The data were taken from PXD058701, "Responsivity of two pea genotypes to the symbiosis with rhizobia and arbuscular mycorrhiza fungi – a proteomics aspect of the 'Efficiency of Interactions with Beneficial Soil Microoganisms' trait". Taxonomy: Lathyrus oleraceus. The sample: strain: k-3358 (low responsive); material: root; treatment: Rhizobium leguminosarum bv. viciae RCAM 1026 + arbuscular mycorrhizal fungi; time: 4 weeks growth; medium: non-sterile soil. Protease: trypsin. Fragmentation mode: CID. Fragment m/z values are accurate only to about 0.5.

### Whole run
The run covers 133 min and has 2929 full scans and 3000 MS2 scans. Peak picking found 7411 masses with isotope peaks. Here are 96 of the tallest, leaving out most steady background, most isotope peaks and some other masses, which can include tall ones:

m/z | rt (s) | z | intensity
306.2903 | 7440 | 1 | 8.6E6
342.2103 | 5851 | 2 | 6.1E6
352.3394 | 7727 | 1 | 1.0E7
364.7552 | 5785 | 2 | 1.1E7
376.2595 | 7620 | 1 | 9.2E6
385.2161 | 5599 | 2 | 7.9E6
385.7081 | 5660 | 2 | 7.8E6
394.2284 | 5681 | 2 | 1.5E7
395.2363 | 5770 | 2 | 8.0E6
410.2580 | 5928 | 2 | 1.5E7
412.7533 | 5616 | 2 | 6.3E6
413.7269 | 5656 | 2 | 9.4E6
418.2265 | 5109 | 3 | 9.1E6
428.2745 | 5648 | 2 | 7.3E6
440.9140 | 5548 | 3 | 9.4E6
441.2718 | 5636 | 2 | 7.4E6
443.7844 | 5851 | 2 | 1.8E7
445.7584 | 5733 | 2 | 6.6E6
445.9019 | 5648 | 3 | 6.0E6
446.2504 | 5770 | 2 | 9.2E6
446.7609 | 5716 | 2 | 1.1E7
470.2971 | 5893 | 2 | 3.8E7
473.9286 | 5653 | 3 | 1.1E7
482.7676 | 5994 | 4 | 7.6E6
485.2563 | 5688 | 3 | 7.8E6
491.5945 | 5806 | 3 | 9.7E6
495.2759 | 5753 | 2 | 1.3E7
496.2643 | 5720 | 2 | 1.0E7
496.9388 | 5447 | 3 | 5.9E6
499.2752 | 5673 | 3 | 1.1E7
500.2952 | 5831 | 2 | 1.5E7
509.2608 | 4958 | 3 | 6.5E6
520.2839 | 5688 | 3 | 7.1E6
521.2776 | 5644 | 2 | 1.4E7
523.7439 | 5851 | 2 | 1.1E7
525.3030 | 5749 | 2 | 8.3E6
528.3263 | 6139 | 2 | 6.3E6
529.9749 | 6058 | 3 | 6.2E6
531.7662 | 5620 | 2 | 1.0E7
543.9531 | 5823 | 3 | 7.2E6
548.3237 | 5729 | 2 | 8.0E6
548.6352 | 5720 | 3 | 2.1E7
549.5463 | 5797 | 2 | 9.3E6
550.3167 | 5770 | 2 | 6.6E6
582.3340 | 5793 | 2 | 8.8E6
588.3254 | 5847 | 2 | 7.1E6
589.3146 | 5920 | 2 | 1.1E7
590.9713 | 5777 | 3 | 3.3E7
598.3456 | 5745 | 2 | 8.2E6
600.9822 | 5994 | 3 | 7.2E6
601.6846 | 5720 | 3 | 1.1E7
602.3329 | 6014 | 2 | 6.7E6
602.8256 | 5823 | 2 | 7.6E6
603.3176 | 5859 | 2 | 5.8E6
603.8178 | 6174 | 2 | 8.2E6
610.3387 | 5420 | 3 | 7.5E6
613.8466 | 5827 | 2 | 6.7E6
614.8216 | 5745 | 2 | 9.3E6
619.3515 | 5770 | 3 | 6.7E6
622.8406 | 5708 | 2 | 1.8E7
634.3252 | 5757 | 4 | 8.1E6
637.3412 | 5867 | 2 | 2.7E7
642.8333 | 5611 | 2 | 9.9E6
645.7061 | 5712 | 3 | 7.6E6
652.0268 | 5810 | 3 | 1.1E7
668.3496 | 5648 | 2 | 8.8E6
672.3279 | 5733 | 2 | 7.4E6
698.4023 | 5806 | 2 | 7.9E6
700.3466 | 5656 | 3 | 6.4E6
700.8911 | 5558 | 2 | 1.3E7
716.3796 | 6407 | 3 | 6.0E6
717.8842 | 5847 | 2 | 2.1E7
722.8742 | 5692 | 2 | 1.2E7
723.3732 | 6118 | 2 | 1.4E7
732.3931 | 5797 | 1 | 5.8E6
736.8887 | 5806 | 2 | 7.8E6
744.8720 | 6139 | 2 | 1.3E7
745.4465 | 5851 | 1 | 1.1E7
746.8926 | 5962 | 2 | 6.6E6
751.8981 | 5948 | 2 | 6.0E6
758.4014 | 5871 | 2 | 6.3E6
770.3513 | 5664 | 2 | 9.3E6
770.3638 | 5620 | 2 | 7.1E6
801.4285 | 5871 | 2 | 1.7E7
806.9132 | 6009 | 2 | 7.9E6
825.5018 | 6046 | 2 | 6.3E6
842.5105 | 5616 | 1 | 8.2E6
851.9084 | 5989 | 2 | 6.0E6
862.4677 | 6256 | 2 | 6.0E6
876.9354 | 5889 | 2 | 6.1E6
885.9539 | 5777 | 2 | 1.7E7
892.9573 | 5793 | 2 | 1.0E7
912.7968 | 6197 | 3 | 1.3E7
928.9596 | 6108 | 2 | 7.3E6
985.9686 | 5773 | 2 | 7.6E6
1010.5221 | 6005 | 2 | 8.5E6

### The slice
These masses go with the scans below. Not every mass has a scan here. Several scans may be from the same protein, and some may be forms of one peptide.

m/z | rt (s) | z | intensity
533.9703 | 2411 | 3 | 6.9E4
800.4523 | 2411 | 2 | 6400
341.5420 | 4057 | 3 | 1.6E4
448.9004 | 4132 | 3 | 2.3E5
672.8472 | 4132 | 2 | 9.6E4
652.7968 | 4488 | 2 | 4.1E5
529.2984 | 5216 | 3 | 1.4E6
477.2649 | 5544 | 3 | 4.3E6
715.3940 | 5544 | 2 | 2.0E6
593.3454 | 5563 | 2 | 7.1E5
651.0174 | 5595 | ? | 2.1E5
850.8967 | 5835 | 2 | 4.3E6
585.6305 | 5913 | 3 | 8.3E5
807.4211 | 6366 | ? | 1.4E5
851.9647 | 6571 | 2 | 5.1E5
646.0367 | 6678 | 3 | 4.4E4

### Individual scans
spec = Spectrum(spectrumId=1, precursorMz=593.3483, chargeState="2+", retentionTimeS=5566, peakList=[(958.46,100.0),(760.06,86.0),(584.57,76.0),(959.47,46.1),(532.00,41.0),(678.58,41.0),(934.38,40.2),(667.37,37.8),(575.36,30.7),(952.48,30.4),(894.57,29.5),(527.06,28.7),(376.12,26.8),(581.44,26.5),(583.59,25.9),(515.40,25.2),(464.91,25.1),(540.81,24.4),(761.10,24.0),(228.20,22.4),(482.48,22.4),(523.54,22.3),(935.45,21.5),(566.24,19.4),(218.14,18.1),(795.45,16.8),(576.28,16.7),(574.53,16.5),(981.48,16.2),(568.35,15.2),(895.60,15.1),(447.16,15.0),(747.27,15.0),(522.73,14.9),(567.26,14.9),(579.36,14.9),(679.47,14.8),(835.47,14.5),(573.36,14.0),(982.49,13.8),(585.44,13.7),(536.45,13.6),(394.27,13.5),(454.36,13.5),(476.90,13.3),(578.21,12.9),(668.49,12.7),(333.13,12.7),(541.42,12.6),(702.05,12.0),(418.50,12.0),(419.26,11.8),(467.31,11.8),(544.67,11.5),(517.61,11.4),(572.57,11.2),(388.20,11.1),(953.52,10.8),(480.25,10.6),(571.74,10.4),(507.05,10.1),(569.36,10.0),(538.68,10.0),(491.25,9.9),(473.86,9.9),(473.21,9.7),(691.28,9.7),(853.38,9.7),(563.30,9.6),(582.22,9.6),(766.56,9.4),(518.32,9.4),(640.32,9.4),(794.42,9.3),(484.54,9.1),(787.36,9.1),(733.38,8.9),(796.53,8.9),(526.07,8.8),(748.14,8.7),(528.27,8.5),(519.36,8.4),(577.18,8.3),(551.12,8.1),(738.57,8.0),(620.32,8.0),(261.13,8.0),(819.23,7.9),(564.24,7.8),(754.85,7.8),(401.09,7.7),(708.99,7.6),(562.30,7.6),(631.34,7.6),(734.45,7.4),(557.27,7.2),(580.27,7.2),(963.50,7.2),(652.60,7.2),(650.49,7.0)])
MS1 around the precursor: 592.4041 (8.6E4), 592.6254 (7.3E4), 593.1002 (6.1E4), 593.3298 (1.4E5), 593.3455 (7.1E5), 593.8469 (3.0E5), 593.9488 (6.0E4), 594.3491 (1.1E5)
Matches:
  VKPQLTQVSVS | firm
Marked peaks: 228.20 (b2), 566.24 (b5), 584.57 (precursor-18^2), 620.32 (y6), 650.49 (b6-17), 667.37 (b6), 668.49 (b6 M+1), 733.38 (y7), 795.45 (b7), 796.53 (b7 M+1), 894.57 (b8), 895.60 (b8 M+1), 958.46 (y9), 959.47 (y9 M+1), 963.50 (b9-18), 981.48 (b9)

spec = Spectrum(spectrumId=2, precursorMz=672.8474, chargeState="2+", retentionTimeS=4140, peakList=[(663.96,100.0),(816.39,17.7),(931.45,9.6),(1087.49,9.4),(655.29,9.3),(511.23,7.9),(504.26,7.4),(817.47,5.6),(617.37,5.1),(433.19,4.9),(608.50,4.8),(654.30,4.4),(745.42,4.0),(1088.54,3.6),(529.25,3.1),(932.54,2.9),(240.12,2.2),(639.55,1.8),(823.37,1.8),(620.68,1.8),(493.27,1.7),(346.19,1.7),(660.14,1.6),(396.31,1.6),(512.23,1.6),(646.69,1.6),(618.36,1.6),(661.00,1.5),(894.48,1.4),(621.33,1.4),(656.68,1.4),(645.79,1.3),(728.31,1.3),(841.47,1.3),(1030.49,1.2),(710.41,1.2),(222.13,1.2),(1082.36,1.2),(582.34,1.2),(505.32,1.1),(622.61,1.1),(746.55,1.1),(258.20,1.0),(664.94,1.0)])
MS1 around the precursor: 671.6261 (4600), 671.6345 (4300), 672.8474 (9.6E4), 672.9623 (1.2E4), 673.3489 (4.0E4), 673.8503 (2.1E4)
Matches:
  EKGVDAQIASGGGR | firm
Marked peaks: 240.12 (b2-18), 346.19 (y4), 433.19 (y5), 504.26 (y6), 505.32 (y6 M+1), 511.23 (b5-18), 529.25 (b5), 608.50 (y13^2), 617.37 (y7), 618.36 (y7 M+1), 663.96 (precursor-18^2), 745.42 (y8), 746.55 (y8 M+1), 816.39 (y9), 817.47 (y9 M+1), 841.47 (b8), 931.45 (y10), 932.54 (y10 M+1), 1087.49 (y12), 1088.54 (y12 M+1)

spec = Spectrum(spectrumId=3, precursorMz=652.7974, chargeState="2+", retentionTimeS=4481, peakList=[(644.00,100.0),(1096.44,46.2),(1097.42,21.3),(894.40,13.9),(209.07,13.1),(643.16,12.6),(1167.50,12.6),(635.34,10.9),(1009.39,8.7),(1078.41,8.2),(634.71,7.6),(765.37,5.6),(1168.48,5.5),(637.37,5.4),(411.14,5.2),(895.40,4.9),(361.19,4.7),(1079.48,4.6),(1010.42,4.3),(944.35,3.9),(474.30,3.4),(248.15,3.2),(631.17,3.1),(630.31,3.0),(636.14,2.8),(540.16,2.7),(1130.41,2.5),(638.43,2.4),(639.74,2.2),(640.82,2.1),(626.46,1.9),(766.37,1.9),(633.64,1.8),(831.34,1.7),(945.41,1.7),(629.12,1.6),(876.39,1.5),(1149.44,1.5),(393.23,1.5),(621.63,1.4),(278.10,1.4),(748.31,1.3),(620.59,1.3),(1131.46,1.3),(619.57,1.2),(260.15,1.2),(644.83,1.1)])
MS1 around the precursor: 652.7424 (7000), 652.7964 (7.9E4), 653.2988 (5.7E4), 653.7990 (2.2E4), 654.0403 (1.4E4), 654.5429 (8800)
Matches:
  HASDEQYLGER | firm
Marked peaks: 209.07 (b2), 278.10 (b3-18), 361.19 (y3), 411.14 (b4), 474.30 (y4), 540.16 (b5), 637.37 (y5), 638.43 (y5 M+1), 644.00 (precursor-18^2), 765.37 (y6), 766.37 (y6 M+1), 831.34 (b7), 876.39 (y7-18), 894.40 (y7), 895.40 (y7 M+1), 944.35 (b8), 945.41 (b8 M+1), 1009.39 (y8), 1010.42 (y8 M+1), 1078.41 (y9-18), 1096.44 (y9), 1097.42 (y9 M+1), 1130.41 (b10), 1131.46 (b10 M+1), 1167.50 (y10), 1168.48 (y10 M+1)

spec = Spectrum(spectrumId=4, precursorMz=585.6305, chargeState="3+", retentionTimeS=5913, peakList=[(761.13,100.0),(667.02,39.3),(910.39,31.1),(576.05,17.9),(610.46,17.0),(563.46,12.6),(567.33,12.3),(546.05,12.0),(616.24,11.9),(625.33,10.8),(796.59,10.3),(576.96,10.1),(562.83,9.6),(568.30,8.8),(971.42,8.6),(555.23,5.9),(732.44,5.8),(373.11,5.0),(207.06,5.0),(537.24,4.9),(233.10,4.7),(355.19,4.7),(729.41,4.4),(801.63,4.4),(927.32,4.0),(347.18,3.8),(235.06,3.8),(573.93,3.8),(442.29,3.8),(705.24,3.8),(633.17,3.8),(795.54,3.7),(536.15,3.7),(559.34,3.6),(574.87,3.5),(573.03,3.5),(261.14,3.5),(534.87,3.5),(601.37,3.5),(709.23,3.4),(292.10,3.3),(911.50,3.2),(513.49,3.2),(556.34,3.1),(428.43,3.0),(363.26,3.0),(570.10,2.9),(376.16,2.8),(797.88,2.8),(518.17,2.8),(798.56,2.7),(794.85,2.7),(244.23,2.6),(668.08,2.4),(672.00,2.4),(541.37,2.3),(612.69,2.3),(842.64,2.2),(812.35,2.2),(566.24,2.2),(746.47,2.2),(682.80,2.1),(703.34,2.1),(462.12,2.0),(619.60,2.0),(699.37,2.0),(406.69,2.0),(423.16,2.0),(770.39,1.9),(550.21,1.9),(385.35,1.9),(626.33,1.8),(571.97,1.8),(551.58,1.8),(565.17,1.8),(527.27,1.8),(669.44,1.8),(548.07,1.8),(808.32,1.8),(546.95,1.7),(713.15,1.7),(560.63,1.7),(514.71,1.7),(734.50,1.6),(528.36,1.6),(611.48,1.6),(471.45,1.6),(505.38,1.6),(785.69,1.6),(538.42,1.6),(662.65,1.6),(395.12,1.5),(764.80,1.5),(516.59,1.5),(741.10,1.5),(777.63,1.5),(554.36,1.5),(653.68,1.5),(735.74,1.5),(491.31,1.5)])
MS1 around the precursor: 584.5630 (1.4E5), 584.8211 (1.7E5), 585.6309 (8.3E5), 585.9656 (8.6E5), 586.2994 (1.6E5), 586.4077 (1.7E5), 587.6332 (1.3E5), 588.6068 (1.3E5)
Matches:
  YAGMLEYDGELKLPR | firm
Marked peaks: 207.06 (a2), 235.06 (b2), 292.10 (b3), 513.49 (y4), 536.15 (b5), 546.05 (y9^2), 610.46 (y10^2), 667.02 (y11^2), 732.44 (y12^2), 761.13 (y13^2), 796.59 (y14^2), 812.35 (y7)

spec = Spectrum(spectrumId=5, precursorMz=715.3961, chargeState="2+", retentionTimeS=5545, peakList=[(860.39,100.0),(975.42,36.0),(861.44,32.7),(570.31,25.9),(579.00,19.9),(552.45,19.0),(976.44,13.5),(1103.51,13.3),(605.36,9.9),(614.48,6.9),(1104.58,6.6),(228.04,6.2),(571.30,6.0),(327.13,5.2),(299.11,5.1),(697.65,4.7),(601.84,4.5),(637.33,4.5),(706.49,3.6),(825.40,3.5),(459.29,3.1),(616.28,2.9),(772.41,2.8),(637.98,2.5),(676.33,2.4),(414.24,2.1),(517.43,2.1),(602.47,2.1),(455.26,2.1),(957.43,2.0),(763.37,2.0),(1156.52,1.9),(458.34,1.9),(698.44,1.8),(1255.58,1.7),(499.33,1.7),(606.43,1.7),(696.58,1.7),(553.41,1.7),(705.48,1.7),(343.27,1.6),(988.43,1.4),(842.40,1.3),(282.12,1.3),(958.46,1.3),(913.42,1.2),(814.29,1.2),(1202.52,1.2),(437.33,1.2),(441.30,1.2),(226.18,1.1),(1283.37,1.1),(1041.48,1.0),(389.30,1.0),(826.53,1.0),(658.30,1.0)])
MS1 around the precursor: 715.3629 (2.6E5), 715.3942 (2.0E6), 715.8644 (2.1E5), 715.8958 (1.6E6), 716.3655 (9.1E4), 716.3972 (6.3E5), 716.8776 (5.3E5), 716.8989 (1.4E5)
Matches:
  GVAVKDPSAPYGLR | firm
Marked peaks: 228.04 (b3), 299.11 (a4), 455.26 (b5), 552.45 (y10^2), 570.31 (b6), 571.30 (b6 M+1), 601.84 (y11^2), 605.36 (y5), 606.43 (y5 M+1), 637.33 (y12^2), 676.33 (y6), 706.49 (precursor-18^2), 825.40 (b9), 826.53 (b9 M+1), 860.39 (y8), 861.44 (y8 M+1), 957.43 (y9-18), 975.42 (y9), 976.44 (y9 M+1), 1103.51 (y10), 1104.58 (y10 M+1)

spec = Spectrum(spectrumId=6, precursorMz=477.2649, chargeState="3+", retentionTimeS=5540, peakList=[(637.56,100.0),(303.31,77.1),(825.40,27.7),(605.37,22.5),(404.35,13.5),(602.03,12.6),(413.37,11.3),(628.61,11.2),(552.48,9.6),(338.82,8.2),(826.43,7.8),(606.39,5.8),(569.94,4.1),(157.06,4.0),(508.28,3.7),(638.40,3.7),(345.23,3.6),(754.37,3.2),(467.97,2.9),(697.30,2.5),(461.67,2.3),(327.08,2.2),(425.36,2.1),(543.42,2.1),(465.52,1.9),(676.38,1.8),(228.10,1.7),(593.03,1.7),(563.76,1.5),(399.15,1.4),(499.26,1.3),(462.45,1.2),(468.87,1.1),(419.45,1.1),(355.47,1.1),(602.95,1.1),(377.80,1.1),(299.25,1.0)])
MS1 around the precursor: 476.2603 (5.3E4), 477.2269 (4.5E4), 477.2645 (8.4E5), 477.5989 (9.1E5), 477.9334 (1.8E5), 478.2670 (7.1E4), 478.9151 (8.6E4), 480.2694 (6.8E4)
The same neutral mass as scan 5, at another charge and at about the same time. Shared peaks include scan 5's b3, b9, y5, y10^2, y11^2 and y12^2.
Matches:
  GVAVKDPSAPYGLR | firm
Marked peaks: 228.10 (b3), 303.31 (y5^2), 327.08 (b4), 338.82 (y6^2), 345.23 (y3), 404.35 (b9-18^2), 413.37 (b9^2), 425.36 (y12^3), 461.67 (b10^2), 508.28 (y4), 552.48 (y10^2), 602.03 (y11^2), 605.37 (y5), 606.39 (y5 M+1), 628.61 (b13^2 or y12-18^2), 637.56 (y12^2), 754.37 (b8), 825.40 (b9), 826.43 (b9 M+1)

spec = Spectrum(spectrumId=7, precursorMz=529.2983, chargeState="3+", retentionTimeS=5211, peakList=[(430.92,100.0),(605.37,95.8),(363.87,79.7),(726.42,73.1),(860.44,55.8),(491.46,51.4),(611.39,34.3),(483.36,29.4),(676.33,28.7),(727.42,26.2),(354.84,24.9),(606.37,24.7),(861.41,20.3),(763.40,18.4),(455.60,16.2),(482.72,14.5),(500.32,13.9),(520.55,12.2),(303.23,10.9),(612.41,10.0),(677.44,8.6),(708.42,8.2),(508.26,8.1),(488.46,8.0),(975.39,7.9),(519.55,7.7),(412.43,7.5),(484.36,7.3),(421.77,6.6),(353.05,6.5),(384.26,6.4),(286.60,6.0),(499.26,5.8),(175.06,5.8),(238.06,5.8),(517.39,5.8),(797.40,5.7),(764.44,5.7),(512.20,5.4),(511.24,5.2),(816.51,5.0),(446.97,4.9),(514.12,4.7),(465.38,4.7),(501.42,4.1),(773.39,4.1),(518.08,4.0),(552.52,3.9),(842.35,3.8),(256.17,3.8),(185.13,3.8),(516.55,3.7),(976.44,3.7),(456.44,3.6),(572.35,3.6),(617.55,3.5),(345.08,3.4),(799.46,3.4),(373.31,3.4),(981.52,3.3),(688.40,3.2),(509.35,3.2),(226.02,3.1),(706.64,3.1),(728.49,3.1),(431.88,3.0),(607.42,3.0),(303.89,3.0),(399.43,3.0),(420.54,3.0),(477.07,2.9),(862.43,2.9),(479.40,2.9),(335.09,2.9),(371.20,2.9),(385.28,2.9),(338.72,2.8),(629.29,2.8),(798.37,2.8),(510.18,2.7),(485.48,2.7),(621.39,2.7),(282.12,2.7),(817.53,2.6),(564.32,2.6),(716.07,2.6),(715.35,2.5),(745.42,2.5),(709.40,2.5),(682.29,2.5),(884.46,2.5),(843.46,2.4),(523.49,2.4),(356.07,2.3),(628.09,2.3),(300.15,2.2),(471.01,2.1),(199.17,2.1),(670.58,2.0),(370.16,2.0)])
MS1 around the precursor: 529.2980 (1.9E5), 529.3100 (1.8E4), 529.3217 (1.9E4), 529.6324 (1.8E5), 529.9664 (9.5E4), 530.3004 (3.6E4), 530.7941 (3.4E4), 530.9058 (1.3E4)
Compared with scan 5, the neutral mass is about 156.10 Da heavier. Recurring here: scan 5's y5, y6, y8 and y9. Moved by the same mass: scan 5's b3 to 384.26 (b4 here), b5 to 611.39 (b6 here), b6 to 726.42 (b7 here), b9 to 981.52 (b10 here).
Matches:
  RGVAVKDPSAPYGLR | firm
Marked peaks: 175.06 (y1), 303.23 (y5^2), 354.84 (b7-18^2), 363.87 (b7^2), 384.26 (b4), 430.92 (y8^2), 455.60 (b9^2), 482.72 (b10-17^2 or b10-18^2), 483.36 (b5), 484.36 (b5 M+1), 488.46 (y9^2), 491.46 (b10^2), 508.26 (y4), 509.35 (y4 M+1), 605.37 (y5), 606.37 (y5 M+1), 611.39 (b6), 612.41 (b6 M+1), 676.33 (y6), 677.44 (y6 M+1), 708.42 (b7-18), 726.42 (b7), 727.42 (b7 M+1), 763.40 (y7), 764.44 (y7 M+1), 860.44 (y8), 861.41 (y8 M+1), 975.39 (y9), 976.44 (y9 M+1), 981.52 (b10)

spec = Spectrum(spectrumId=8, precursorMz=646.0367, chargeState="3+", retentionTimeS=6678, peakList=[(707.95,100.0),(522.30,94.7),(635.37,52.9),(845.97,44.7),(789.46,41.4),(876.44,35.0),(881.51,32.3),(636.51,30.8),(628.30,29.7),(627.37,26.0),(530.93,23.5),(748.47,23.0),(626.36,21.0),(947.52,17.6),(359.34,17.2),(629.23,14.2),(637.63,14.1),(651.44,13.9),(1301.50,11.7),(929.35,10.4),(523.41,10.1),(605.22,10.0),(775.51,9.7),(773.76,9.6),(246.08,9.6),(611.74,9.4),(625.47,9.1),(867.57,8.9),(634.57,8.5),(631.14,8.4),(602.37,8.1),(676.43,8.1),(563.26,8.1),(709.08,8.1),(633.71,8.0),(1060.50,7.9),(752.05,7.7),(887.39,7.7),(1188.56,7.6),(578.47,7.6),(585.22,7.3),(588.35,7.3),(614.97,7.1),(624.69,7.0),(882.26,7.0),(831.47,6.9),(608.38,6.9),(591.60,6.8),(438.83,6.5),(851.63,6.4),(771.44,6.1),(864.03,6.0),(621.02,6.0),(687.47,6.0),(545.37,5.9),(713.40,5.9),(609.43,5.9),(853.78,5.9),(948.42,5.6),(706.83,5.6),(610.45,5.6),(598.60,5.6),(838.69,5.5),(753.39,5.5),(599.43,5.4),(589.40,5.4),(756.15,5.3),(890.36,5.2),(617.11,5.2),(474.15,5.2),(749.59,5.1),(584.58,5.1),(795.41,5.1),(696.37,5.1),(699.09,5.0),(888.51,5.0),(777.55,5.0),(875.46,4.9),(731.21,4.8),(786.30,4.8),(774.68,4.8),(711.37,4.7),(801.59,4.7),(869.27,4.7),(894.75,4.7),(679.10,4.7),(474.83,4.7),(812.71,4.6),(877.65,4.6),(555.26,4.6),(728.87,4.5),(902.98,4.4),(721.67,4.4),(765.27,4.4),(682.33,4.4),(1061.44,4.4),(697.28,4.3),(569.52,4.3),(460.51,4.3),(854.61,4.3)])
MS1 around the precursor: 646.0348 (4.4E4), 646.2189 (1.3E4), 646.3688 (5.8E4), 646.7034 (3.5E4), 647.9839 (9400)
Matches:
  TPSNLITYGIQLIYIAR | firm
Marked peaks: 246.08 (y2), 359.34 (y3), 522.30 (y4), 523.41 (y4 M+1), 530.93 (b10^2), 605.22 (y10^2), 608.38 (b6-18), 626.36 (b6), 635.37 (y5), 651.44 (b12^2), 707.95 (b13^2), 748.47 (y6), 749.59 (y6 M+1), 789.46 (b14^2), 845.97 (b15^2), 876.44 (y7), 881.51 (b16^2), 890.36 (b8), 947.52 (b9), 948.42 (b9 M+1), 1060.50 (b10), 1061.44 (b10 M+1), 1188.56 (b11)

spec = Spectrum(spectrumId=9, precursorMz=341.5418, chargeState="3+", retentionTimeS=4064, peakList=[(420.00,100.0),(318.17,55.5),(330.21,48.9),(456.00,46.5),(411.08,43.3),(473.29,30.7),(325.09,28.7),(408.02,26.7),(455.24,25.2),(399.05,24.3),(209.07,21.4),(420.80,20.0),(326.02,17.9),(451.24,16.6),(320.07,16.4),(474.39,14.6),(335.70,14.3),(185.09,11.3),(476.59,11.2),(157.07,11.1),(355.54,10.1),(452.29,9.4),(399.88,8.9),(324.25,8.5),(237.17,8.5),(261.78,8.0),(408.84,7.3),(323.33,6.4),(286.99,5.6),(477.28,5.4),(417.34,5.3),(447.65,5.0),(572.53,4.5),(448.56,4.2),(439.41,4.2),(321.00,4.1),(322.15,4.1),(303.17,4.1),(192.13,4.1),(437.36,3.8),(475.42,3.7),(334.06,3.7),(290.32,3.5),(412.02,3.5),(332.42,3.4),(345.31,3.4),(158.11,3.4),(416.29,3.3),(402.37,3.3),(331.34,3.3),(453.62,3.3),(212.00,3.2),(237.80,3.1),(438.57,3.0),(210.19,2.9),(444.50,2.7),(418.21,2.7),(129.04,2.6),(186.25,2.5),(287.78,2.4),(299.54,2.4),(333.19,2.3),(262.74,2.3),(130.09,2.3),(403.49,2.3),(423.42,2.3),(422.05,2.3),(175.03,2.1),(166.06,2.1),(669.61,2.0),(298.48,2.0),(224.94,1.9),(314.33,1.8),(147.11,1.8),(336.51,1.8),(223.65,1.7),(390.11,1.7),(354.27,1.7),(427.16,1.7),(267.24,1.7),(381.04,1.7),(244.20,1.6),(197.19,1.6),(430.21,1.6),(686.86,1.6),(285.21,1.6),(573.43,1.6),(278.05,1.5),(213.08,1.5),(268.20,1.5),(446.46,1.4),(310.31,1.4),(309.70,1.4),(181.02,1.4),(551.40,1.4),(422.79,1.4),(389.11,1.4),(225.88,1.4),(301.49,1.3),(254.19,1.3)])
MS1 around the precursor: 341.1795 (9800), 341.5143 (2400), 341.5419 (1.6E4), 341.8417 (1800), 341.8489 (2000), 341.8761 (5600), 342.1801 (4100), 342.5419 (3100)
Matches:
  AHEIVGLRK | firm
Marked peaks: 209.07 (b2), 237.17 (y4^2), 303.17 (y2), 318.17 (y8^3), 320.07 (b3-18), 335.70 (precursor-18^3), 408.02 (y7^2), 416.29 (y3), 451.24 (b4), 473.29 (y4), 476.59 (y8^2)

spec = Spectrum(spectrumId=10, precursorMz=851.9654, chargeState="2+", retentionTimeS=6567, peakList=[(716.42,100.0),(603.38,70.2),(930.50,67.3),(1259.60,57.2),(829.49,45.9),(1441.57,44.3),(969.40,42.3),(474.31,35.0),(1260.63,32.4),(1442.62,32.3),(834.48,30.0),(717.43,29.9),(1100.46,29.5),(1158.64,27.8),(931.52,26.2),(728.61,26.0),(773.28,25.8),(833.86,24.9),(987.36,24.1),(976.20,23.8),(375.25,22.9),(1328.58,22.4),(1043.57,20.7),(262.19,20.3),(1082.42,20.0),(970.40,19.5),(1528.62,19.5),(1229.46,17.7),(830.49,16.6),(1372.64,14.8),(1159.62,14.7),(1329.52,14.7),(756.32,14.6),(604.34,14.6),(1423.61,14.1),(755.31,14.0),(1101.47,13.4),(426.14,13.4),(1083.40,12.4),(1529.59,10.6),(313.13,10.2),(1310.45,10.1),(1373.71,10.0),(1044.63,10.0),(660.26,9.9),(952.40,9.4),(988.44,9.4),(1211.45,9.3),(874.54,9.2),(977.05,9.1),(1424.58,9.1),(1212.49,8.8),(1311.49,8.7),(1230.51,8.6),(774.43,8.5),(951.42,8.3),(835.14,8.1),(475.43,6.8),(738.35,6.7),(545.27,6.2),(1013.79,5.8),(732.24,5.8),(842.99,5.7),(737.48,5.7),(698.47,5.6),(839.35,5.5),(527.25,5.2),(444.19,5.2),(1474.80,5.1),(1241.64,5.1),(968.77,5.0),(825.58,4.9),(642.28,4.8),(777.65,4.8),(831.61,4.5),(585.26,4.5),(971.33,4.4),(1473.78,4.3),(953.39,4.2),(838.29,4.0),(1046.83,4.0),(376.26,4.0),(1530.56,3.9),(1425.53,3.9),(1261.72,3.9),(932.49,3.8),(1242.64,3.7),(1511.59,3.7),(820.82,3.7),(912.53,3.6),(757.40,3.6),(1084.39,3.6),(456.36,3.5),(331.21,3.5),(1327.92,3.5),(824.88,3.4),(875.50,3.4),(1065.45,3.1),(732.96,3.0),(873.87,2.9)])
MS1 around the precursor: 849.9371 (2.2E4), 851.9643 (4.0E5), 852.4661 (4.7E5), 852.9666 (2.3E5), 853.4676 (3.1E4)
Matches:
  NDTLTDLTIIEVLSR | firm
Marked peaks: 262.19 (y2), 313.13 (b3-18), 331.21 (b3), 375.25 (y3), 376.26 (y3 M+1), 426.14 (b4-18), 444.19 (b4), 456.36 (y4-18), 474.31 (y4), 475.43 (y4 M+1), 527.25 (b5-18), 545.27 (b5), 585.26 (y5-18), 603.38 (y5), 604.34 (y5 M+1), 642.28 (b6-18), 660.26 (b6), 698.47 (y6-18), 716.42 (y6), 717.43 (y6 M+1), 737.48 (y13^2), 755.31 (b7-18), 756.32 (b7-17), 757.40 (b7-17 M+1), 773.28 (b7), 774.43 (b7 M+1), 829.49 (y7), 830.49 (y7 M+1), 842.99 (precursor-18^2), 874.54 (b8), 875.50 (b8 M+1), 912.53 (y8-18), 930.50 (y8), 931.52 (y8 M+1), 969.40 (b9-18), 987.36 (b9), 988.44 (b9 M+1), 1043.57 (y9), 1044.63 (y9 M+1), 1082.42 (b10-18), 1083.40 (b10-18 M+1), 1100.46 (b10), 1101.47 (b10 M+1), 1158.64 (y10), 1159.62 (y10 M+1), 1211.45 (b11-18), 1212.49 (b11-18 M+1), 1229.46 (b11), 1230.51 (b11 M+1), 1241.64 (y11-18), 1259.60 (y11), 1260.63 (y11 M+1), 1328.58 (b12), 1329.52 (b12 M+1), 1372.64 (y12), 1373.71 (y12 M+1), 1423.61 (b13-18), 1424.58 (b13-18 M+1), 1441.57 (b13), 1442.62 (b13 M+1), 1473.78 (y13), 1511.59 (b14-17), 1528.62 (b14), 1529.59 (b14 M+1)

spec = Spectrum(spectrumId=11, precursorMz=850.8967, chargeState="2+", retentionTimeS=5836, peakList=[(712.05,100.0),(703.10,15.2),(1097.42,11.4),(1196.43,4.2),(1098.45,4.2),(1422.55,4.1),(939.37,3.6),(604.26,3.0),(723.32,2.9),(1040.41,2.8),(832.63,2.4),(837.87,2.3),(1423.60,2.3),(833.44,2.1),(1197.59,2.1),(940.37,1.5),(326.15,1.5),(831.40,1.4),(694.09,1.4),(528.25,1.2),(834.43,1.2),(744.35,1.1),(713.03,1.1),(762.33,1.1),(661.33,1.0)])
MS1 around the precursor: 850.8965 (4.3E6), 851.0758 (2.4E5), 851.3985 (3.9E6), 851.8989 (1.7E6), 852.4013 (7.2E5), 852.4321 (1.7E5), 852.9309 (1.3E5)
Matches:
  FMPEVGTSEYNDLAK | good
Marked peaks: 604.26 (b5), 661.33 (b6), 703.10 (y13-18^2), 712.05 (y13^2), 723.32 (y6), 744.35 (b7-18), 762.33 (b7), 831.40 (b8-18), 939.37 (y8), 940.37 (y8 M+1), 1040.41 (y9), 1097.42 (y10), 1098.45 (y10 M+1), 1196.43 (y11), 1197.59 (y11 M+1), 1422.55 (y13), 1423.60 (y13 M+1)

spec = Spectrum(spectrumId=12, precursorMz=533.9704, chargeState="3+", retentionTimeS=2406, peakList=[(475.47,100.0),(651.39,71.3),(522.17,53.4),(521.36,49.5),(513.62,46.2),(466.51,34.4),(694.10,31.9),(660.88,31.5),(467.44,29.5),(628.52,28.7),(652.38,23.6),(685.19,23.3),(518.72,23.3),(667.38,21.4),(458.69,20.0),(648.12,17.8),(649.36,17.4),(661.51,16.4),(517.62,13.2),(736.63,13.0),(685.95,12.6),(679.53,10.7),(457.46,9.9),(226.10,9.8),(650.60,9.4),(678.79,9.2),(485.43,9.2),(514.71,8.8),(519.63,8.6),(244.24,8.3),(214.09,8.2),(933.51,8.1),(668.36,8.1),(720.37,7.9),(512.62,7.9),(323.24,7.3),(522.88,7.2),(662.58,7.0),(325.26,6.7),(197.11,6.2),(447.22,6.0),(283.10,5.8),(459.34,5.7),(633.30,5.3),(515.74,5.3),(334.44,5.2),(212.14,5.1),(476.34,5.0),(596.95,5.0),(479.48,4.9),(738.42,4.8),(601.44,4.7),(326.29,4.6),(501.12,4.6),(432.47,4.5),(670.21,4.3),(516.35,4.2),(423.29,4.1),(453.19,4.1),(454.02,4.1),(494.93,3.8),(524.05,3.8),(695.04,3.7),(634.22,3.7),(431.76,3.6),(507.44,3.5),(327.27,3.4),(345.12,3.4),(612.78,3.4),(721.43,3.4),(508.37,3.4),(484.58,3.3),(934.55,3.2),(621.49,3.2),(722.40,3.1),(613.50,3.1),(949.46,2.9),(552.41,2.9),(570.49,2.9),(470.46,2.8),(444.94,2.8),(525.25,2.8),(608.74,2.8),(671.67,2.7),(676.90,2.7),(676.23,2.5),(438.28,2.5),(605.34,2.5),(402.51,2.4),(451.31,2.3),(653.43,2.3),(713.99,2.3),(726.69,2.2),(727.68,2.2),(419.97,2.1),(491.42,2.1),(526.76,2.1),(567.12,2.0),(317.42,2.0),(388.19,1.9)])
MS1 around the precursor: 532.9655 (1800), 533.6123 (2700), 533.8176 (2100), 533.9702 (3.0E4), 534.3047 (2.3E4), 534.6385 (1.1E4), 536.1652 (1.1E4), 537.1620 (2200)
Matches:
  GRPPKDPNAPPKTPK | firm
Marked peaks: 214.09 (b2), 226.10 (y2-18), 244.24 (y2), 345.12 (y3), 475.47 (y9^2), 485.43 (b14^3), 570.49 (y5), 628.52 (b12^2), 651.39 (b6), 652.38 (b6 M+1), 667.38 (y6), 668.36 (y6 M+1), 678.79 (b13^2), 694.10 (y13^2), 738.42 (y7), 933.51 (b9), 934.55 (b9 M+1), 949.46 (y9)

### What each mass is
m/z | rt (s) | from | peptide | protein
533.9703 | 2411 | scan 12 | GRPPKDPNAPPKTPK | HMG-I/Y (Q43877)
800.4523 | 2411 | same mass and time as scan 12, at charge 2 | GRPPKDPNAPPKTPK | HMG-I/Y (Q43877)
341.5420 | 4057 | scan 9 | AHEIVGLRK | Alpha-1,4 glucan phosphorylase (A0A9D5BFS4)
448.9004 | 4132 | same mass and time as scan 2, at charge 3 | EKGVDAQIASGGGR | 2,3-bisphosphoglycerate-independent phosphoglycerate mutase (A0A9D5B3P8)
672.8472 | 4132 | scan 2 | EKGVDAQIASGGGR | 2,3-bisphosphoglycerate-independent phosphoglycerate mutase (A0A9D5B3P8)
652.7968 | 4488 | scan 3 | HASDEQYLGER | loxN3
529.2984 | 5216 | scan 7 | RGVAVKDPSAPYGLR | loxN3
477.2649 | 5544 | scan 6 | GVAVKDPSAPYGLR | loxN3
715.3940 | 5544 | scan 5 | GVAVKDPSAPYGLR | loxN3
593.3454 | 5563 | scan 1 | VKPQLTQVSVS | HMG-I/Y (Q43877)
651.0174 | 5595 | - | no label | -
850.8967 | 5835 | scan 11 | FMPEVGTSEYNDLAK | loxN3
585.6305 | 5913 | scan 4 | YAGMLEYDGELKLPR | 2,3-bisphosphoglycerate-independent phosphoglycerate mutase (A0A9D5B3P8)
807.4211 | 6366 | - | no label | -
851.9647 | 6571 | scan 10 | NDTLTDLTIIEVLSR | loxN3
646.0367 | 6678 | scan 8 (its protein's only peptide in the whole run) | TPSNLITYGIQLIYIAR | Cupin type-1 domain-containing protein (A0A9D4ZW94) (rests on one peptide)

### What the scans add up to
- Scans 1 and 12: 2 peptides of HMG-I/Y (Q43877). These scans cover residues 114-128 and 187-197 of its 197 residues.
- Scans 2 and 4: 2 peptides of 2,3-bisphosphoglycerate-independent phosphoglycerate mutase (KIW84_033850, A0A9D5B3P8). These scans cover residues 193-206 and 315-329 of its 558 residues.
- Scans 3, 5, 6, 7, 10 and 11: 5 peptides of Lipoxygenase (loxN3, B7Z177). These scans cover residues 615-629, 741-755 and 769-794 of its 866 residues.